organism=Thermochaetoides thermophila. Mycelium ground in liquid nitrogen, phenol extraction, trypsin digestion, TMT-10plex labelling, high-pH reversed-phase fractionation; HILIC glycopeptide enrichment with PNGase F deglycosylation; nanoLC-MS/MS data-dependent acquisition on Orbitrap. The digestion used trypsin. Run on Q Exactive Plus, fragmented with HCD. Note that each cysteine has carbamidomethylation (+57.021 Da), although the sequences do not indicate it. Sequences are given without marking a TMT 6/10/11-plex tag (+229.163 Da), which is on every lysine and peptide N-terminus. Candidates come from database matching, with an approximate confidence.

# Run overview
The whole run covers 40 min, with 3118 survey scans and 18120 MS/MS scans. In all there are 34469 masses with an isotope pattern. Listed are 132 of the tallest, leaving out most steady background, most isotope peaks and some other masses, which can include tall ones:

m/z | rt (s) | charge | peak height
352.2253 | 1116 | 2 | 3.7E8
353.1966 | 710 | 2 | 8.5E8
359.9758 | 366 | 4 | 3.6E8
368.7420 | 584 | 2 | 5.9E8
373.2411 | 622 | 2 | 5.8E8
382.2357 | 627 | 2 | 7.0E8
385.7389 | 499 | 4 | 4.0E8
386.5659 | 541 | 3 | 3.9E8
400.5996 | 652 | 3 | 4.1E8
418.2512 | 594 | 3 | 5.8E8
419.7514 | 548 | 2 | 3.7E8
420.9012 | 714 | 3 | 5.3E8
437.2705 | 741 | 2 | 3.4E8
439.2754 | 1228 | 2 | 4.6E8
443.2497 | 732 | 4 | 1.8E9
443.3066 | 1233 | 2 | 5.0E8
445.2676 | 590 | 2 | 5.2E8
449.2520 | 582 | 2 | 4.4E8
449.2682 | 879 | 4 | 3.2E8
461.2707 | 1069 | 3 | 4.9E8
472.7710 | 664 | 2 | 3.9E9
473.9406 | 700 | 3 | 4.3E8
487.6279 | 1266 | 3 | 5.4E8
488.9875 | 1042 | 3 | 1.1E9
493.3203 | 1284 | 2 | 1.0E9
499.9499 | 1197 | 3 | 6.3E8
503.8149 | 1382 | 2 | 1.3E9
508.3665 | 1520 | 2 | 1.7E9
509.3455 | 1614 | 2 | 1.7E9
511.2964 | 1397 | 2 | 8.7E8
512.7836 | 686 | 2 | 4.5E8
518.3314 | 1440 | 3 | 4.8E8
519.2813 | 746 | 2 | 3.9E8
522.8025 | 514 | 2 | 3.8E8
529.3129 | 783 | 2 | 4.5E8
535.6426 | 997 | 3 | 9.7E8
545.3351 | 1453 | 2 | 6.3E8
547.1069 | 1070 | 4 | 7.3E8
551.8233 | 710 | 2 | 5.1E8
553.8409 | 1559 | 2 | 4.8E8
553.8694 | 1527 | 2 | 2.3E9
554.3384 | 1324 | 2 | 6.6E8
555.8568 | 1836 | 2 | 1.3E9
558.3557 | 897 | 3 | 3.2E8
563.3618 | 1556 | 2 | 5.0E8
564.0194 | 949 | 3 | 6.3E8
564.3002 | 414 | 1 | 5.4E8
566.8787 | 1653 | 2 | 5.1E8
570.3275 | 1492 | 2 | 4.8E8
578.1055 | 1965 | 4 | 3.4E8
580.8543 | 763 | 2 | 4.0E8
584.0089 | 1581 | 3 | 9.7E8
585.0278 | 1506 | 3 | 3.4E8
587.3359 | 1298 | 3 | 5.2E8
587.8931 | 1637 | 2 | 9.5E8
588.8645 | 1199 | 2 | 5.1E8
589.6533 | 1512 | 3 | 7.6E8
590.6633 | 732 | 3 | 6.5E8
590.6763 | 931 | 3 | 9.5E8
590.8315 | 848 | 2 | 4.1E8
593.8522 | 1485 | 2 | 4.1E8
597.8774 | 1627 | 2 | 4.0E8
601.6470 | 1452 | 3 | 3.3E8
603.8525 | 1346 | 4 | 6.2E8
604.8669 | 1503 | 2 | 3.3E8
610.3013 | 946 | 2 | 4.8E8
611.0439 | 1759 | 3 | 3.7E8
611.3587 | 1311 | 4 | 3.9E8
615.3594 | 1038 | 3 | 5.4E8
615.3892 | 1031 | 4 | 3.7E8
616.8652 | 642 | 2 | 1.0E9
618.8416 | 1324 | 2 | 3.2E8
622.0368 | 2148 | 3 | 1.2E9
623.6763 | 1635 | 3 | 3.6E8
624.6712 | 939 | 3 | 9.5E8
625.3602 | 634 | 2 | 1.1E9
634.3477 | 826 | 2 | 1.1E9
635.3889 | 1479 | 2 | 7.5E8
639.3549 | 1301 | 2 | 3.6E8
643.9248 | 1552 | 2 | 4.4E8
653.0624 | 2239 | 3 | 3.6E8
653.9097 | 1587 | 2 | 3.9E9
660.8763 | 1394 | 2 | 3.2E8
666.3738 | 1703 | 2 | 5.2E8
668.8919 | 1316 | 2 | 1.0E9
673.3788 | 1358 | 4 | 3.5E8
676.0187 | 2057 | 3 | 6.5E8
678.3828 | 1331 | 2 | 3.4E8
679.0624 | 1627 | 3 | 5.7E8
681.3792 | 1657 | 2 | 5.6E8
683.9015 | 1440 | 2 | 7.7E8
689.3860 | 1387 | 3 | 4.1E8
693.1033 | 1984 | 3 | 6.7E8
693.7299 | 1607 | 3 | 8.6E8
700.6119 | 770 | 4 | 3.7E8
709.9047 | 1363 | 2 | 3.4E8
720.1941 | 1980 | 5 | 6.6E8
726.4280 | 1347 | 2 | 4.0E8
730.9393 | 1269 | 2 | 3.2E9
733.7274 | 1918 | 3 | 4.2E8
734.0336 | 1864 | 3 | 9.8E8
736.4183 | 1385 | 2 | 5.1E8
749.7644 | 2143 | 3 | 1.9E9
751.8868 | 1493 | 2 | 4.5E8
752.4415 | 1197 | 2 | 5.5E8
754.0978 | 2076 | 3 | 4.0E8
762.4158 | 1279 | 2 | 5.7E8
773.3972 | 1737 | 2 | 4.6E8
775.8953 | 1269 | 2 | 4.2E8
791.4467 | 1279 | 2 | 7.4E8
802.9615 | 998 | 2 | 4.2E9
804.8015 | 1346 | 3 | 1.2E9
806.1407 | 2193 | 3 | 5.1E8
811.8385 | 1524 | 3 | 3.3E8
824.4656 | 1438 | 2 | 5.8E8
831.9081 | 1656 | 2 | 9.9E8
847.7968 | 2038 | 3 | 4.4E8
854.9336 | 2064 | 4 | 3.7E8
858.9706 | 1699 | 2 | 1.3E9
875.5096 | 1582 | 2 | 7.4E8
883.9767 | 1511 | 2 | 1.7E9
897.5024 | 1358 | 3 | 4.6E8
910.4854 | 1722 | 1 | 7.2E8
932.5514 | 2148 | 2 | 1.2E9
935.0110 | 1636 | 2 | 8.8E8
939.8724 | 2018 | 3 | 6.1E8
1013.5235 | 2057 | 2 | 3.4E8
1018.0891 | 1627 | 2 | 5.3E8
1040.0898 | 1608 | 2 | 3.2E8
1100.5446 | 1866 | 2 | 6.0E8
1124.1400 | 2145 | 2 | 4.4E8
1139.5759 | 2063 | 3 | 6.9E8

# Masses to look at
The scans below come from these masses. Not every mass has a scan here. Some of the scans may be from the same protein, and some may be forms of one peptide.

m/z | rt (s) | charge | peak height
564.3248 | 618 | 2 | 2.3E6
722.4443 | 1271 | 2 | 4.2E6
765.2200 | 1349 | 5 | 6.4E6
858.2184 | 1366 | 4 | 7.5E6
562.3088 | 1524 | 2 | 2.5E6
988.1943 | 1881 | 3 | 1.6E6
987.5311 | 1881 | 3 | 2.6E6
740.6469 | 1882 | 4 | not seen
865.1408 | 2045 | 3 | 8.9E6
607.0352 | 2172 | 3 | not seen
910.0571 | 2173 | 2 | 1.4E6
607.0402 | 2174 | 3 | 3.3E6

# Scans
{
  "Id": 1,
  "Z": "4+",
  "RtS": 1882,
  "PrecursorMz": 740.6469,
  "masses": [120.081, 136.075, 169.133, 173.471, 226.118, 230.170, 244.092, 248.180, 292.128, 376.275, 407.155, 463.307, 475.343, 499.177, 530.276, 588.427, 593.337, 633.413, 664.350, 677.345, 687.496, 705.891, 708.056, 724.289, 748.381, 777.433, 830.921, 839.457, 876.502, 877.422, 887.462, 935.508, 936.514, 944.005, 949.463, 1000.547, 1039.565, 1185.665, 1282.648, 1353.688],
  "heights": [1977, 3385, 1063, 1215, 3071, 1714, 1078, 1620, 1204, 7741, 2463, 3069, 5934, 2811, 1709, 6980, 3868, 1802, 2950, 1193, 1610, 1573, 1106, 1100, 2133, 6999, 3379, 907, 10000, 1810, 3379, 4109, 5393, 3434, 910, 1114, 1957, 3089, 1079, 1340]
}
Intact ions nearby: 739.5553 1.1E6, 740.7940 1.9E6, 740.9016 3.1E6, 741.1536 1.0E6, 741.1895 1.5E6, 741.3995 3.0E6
What each peak is:
mz,ion
120.08,imm. F
136.08,imm. Y
226.12,internal PQ
230.17,tag ion
244.09,internal QD
292.13,internal YQ
376.28,y(1)
407.16,internal YQD
475.34,y(2)
499.18,internal PGDND
588.43,y(3)
593.34,y(9) 2+
664.35,b(4)
687.50,y(4)
705.89,y(11) 2+
777.43,b(5)
876.50,b(6)
1039.57,b(7)
1185.67,y(9)
1282.65,b(9)
1353.69,b(10)
Possible sequences: {"GFETLVYQDAPVPQPGDNDVLVK": 0.99}

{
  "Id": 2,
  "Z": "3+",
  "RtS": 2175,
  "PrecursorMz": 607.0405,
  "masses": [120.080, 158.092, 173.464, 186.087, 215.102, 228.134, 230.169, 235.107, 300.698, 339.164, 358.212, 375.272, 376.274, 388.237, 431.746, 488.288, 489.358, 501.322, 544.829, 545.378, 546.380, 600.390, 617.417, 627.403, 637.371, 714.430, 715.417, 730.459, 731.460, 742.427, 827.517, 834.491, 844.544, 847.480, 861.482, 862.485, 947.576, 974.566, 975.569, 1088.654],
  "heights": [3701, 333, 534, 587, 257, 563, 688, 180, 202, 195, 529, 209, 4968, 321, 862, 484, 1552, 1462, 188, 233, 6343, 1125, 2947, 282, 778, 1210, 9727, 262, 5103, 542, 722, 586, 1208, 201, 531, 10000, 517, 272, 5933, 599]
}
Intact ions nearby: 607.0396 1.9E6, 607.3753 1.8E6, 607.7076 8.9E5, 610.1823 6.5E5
What each peak is:
mz,ion
120.08,imm. F
158.09,internal NA-CO
186.09,internal NA
215.10,internal VD
228.13,internal IN
230.17,tag ion
300.70,y(4)-NH3 2+
376.27,y(1)
388.24,b(2)
488.29,internal FLIN
489.36,y(2)
501.32,b(3)
546.38,y(3)
600.39,b(4)
617.42,y(4)
714.43,y(5)-NH3
715.42,b(5)
731.46,y(5)
827.52,y(6)-NH3
834.49,a(6)
844.54,y(6)
862.49,b(6)
947.58,a(7)
975.57,b(7)
1088.65,b(8)
Possible sequences: {"SALVDFLINAGIK": 0.99}

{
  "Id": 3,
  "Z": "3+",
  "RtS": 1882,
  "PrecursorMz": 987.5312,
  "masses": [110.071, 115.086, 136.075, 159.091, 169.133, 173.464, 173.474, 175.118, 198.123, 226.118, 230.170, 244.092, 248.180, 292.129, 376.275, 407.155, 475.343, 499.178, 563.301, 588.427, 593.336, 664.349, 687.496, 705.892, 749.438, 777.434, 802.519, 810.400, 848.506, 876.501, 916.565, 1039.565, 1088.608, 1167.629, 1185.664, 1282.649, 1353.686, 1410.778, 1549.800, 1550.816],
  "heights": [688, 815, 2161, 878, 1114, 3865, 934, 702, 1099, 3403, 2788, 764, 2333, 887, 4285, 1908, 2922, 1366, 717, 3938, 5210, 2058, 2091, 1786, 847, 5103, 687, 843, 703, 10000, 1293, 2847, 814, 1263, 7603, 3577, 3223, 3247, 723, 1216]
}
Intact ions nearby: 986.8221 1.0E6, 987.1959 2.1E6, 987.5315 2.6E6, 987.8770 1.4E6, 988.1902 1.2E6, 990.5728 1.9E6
What each peak is:
mz,ion
136.08,imm. Y
198.12,internal PQ-CO
226.12,internal PQ
230.17,tag ion
244.09,internal QD
292.13,internal YQ
376.28,y(1)
407.16,internal YQD
475.34,y(2)
499.18,internal PGDND
563.30,b(3)
588.43,y(3)
593.34,y(9) 2+
664.35,b(4)
687.50,y(4)
705.89,y(11) 2+
749.44,a(5)
777.43,b(5)
802.52,y(5)
848.51,a(6)
876.50,b(6)
916.57,y(6)
1039.57,b(7)
1088.61,y(8)
1167.63,b(8)
1185.66,y(9)
1282.65,b(9)
1353.69,b(10)
1410.78,y(11)
1549.80,b(12)
1550.82,b(12) iso1
Possible sequences: {"GFETLVYQDAPVPQPGDNDVLVK with an M+1 precursor": 0.99}

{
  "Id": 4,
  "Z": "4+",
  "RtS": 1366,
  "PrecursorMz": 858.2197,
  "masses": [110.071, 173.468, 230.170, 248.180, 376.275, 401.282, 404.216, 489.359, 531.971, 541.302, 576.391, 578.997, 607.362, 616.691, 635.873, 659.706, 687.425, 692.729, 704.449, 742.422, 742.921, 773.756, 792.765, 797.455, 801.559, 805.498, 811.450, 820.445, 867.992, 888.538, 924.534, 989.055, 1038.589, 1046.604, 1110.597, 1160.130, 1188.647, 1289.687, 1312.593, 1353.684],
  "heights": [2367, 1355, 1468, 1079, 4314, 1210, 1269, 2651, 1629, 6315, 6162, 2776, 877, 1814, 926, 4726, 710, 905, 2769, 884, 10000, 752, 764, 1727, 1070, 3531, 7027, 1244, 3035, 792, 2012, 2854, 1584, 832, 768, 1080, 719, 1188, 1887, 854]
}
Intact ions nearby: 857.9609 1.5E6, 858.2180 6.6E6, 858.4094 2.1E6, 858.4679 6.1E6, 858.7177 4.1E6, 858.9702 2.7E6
What each peak is:
mz,ion
110.07,imm. H
230.17,tag ion
376.28,y(1)
401.28,b(3) 2+
489.36,y(2)
541.30,b(11) 3+
576.39,y(3)
579.00,b(12) 3+
607.36,b(7) 2+
616.69,b(13) 3+
635.87,b(8) 2+
659.71,b(14) 3+
687.43,y(4)-NH3
692.73,b(15) 3+
704.45,y(4)
742.92,b(10) 2+
773.76,b(18) 3+
792.77,b(19) 3+
801.56,b(3)
805.50,y(5)
811.45,b(11) 2+
867.99,b(12) 2+
888.54,y(6)-CH4SO
924.53,b(13) 2+
989.06,b(14) 2+
1038.59,b(15) 2+
1046.60,y(8)-CH4SO
1110.60,y(8)
1160.13,b(18) 2+
1188.65,b(19) 2+
1289.69,y(11)-CH4SO
1353.68,y(11)
Possible sequences: {"KLTPGEEGVDHIIEVGGEGTM[Oxidation]TQSLK with an M+1 precursor": 0.99}

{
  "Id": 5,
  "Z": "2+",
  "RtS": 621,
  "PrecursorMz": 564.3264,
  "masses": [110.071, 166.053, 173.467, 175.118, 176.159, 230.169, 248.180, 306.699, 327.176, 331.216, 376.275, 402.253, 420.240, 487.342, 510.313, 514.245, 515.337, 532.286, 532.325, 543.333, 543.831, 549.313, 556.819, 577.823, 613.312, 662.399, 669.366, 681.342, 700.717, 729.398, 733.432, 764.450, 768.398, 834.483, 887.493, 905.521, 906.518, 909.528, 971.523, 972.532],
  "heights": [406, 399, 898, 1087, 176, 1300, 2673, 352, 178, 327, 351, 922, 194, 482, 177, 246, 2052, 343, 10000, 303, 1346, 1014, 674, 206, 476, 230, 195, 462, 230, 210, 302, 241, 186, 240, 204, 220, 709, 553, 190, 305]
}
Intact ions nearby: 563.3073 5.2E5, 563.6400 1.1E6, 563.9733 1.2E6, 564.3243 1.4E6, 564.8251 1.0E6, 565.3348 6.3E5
What each peak is:
mz,ion
175.12,y(1)
230.17,tag ion
331.22,b(1)
402.25,b(2)
487.34,a(3)
515.34,b(3)
532.33,precursor-CH4SO 2+
549.31,y(5)-CH4SO
613.31,y(5)
662.40,y(6)-CH4SO
733.43,y(7)-CH4SO
Possible sequences: {"TAIPPPM[Oxidation]R": 0.98}

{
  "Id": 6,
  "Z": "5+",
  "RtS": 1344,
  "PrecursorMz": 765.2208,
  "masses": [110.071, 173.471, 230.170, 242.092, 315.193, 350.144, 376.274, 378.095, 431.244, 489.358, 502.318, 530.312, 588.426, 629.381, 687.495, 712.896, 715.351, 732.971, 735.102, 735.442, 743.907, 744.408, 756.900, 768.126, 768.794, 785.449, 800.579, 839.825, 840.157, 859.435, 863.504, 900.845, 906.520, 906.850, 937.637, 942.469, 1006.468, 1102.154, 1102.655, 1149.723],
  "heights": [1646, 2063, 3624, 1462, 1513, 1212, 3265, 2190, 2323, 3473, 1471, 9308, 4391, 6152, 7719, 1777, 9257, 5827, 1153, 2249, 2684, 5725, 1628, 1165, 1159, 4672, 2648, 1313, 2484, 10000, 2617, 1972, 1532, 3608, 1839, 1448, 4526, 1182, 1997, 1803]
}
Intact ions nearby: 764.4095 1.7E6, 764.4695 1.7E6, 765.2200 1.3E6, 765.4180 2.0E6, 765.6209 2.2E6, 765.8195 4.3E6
What each peak is:
mz,ion
110.07,imm. H
230.17,tag ion
350.14,internal HPD
376.27,y(1)
378.10,internal DDM[Oxidation]
431.24,b(2)
489.36,y(2)
502.32,a(3)
530.31,b(3)
588.43,y(3)
629.38,b(4)
687.50,y(4)
735.10,y(15) 3+
735.44,y(15) 3+ iso1
744.41,b(5)
768.13,y(16) 3+
785.45,y(12) 2+
800.58,y(5)
839.83,y(18) 3+
840.16,y(18) 3+ iso1
859.44,b(6)
863.50,y(19) 3+
906.52,y(20) 3+
906.85,y(20) 3+ iso1
937.64,y(6)
942.47,b(7)-CH4SO
1006.47,b(7)
1102.15,y(15) 2+
1102.66,y(15) 2+ iso1
1149.72,y(8)
Possible sequences: {"SNVVDDM[Oxidation]VEANTVLYKPGEHPDHIVVIK": 0.99}

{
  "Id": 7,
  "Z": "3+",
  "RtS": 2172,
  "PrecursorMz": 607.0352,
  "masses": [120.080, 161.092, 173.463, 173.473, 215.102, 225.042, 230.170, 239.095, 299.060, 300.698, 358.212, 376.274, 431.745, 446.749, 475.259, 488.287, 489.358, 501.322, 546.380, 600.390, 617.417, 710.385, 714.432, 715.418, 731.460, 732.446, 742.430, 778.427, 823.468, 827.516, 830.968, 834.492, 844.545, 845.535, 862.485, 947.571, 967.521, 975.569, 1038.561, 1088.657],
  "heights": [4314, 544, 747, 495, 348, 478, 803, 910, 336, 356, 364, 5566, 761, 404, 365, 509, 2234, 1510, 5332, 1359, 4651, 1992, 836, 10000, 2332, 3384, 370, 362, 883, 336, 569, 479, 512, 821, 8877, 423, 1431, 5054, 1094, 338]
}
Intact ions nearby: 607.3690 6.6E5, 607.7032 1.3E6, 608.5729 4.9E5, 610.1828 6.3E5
The same precursor as scan 2 and at about the same time. Shared peaks include scan 2's b(7), b(8), y(1), y(2), y(3), y(4), y(5) and y(6).
What each peak is:
mz,ion
120.08,imm. F
215.10,internal VD
230.17,tag ion
300.70,y(4)-NH3 2+
376.27,y(1)
488.29,internal FLIN
489.36,y(2)
501.32,b(3)
546.38,y(3)
600.39,b(4)
617.42,y(4)
714.43,y(5)-NH3
715.42,b(5)
731.46,y(5)
827.52,y(6)-NH3
834.49,a(6)
844.55,y(6)
862.49,b(6)
947.57,a(7)
975.57,b(7)
1088.66,b(8)
Possible sequences: {"SALVDFLINAGIK": 0.90}

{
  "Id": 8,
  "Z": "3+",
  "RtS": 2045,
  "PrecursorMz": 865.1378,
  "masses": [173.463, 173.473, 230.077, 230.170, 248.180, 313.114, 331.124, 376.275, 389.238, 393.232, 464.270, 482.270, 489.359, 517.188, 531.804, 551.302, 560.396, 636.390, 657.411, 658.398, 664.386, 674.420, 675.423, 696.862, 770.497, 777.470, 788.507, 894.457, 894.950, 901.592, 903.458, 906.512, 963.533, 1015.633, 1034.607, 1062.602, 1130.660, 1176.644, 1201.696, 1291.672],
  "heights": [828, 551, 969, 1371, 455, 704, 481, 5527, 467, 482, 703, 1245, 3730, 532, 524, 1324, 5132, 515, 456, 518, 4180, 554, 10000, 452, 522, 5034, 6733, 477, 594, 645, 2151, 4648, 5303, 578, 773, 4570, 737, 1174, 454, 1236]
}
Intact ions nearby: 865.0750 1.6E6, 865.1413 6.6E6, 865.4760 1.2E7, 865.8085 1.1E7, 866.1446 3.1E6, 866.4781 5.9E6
What each peak is:
mz,ion
230.08,internal ND
230.17,tag ion
313.11,internal NDT-H2O
331.12,internal NDT
376.28,y(1)
393.23,b(1)
464.27,b(2)
489.36,y(2)
551.30,b(3)
560.40,y(3)
636.39,a(4)
657.41,y(4)-H2O
658.40,y(4)-NH3
664.39,b(4)
675.42,y(4)
777.47,b(5)
788.51,y(5)
901.59,y(6)
906.51,b(6)
963.53,b(7)
1015.63,y(7)
1034.61,a(8)
1062.60,b(8)
1130.66,y(8)
1176.64,b(9)
1201.70,y(9)
1291.67,b(10)
Possible sequences: {"YASIIEGVNDTADNLLN[Deamidated]AIK": 0.99}

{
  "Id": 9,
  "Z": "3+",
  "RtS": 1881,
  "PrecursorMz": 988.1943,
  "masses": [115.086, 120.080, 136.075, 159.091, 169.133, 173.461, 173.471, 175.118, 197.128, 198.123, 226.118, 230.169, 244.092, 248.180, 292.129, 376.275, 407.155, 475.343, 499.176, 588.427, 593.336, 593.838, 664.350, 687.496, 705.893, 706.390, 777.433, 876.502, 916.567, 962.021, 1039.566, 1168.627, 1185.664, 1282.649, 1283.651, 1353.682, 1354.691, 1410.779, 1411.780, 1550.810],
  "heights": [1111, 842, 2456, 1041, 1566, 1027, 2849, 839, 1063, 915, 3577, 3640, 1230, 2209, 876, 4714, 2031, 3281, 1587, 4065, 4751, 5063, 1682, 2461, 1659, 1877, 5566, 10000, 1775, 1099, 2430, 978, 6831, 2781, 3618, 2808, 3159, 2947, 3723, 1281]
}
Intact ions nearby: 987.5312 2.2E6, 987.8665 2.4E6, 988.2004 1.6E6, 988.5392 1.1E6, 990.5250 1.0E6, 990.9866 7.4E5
What each peak is:
mz,ion
120.08,imm. F
136.08,imm. Y
169.13,internal PV-CO
197.13,internal PV
198.12,internal PQ-CO
226.12,internal PQ
230.17,tag ion
244.09,internal QD
292.13,internal YQ
376.28,y(1)
407.16,internal YQD
475.34,y(2)
499.18,internal PGDND
588.43,y(3)
593.34,y(9) 2+
593.84,y(9) 2+ iso1
664.35,b(4)
687.50,y(4)
705.89,y(11) 2+
706.39,y(11) 2+ iso1
777.43,b(5)
876.50,b(6)
916.57,y(6)
1039.57,b(7)
1185.66,y(9)
1282.65,b(9)
1283.65,b(9) iso1
1353.68,b(10)
1354.69,b(10) iso1
1410.78,y(11)
1411.78,y(11) iso1
Possible sequences: {"GFETLVYQDAPVPQPGDNDVLVK with an M+3 precursor": 0.45, "GFETLVYQDAPVPQ[Deamidated]PGDNDVLVK with an M+2 precursor": 0.25, "GFETLVYQ[Deamidated]DAPVPQPGDNDVLVK with an M+2 precursor": 0.20}

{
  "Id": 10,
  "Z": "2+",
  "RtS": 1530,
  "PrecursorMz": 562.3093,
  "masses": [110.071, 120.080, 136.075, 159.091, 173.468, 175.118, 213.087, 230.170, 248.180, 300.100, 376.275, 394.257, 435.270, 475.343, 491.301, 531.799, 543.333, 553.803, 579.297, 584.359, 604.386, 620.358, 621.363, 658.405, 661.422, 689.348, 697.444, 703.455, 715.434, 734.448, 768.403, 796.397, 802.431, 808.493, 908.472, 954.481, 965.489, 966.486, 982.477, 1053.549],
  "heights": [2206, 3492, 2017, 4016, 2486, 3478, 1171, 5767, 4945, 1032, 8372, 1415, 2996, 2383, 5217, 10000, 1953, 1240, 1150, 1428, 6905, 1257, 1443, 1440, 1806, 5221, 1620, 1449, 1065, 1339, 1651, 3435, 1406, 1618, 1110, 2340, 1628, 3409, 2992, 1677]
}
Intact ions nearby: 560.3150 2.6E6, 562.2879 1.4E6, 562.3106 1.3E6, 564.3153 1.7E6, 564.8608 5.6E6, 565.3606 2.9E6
What each peak is:
mz,ion
120.08,imm. F
175.12,y(1)
230.17,tag ion
435.27,y(3)
553.80,precursor-NH3 2+
689.35,b(5)
802.43,b(6)
Possible sequences: {"AAMAN[Deamidated]IFR": 0.30}

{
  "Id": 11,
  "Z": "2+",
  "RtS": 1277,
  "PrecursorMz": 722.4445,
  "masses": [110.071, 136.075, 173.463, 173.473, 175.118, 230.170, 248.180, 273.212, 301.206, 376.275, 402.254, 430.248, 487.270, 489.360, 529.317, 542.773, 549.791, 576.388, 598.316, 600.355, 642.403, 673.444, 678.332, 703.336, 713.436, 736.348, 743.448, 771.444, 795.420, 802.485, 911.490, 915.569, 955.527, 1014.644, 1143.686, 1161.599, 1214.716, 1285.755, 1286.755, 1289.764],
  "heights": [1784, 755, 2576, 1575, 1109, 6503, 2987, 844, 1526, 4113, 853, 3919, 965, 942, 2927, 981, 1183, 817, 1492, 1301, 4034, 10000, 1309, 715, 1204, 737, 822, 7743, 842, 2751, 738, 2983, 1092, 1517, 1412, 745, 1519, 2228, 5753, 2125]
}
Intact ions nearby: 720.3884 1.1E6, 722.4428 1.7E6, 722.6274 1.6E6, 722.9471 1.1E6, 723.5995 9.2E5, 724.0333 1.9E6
What each peak is:
mz,ion
230.17,tag ion
273.21,a(1)
301.21,b(1)
376.28,y(1)
402.25,a(2)
430.25,b(2)
489.36,y(2)
529.32,b(3)
576.39,y(3)
642.40,b(4)
673.44,y(4)
713.44,precursor-H2O 2+
743.45,a(5)
771.44,b(5)
802.49,y(5)
915.57,y(6)
955.53,b(7)
1014.64,y(7)
1143.69,y(8)
Possible sequences: {"AQ[Deamidated]VLEPSLK": 0.99}

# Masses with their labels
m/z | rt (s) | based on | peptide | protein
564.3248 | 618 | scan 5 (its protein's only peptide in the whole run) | TAIPPPM[Oxidation]R | aldehyde dehydrogenase (NAD(+)) (G0S195) (rests on one peptide)
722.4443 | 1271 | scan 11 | AQ[Deamidated]VLEPSLK | inositol-3-phosphate synthase (G0SDP4)
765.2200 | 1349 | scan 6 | SNVVDDM[Oxidation]VEANTVLYKPGEHPDHIVVIK | inositol-3-phosphate synthase (G0SDP4)
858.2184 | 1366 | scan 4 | KLTPGEEGVDHIIEVGGEGTM[Oxidation]TQSLK with an M+1 precursor | Alcohol dehydrogenase-like protein (G0SB93)
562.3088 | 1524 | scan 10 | AAMAN[Deamidated]IFR (only a guess) | inositol-3-phosphate synthase (G0SDP4), if the peptide is right
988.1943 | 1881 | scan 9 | GFETLVYQDAPVPQPGDNDVLVK with an M+3 precursor (uncertain) | Alcohol dehydrogenase-like protein (G0SB93)
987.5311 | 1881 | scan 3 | GFETLVYQDAPVPQPGDNDVLVK with an M+1 precursor | Alcohol dehydrogenase-like protein (G0SB93)
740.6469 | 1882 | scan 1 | GFETLVYQDAPVPQPGDNDVLVK | Alcohol dehydrogenase-like protein (G0SB93)
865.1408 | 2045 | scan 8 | YASIIEGVNDTADNLLN[Deamidated]AIK | inositol-3-phosphate synthase (G0SDP4)
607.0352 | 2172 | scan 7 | SALVDFLINAGIK | inositol-3-phosphate synthase (G0SDP4)
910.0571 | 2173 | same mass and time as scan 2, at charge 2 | SALVDFLINAGIK | inositol-3-phosphate synthase (G0SDP4)
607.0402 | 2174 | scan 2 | SALVDFLINAGIK | inositol-3-phosphate synthase (G0SDP4)

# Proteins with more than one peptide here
- Scans 1, 3, 4 and 9: 2 peptides of Alcohol dehydrogenase-like protein (CTHT_0049370, G0SB93, Chaetomium thermophilum). These scans cover residues 18-40 and 230-255 of its 346 residues.
- Scans 2, 6, 7, 8 and 11: 4 peptides of inositol-3-phosphate synthase (CTHT_0052500, G0SDP4, Chaetomium thermophilum). These scans cover residues 190-198, 272-291, 352-364 and 396-423 of its 552 residues. Scan 10 may belong here too.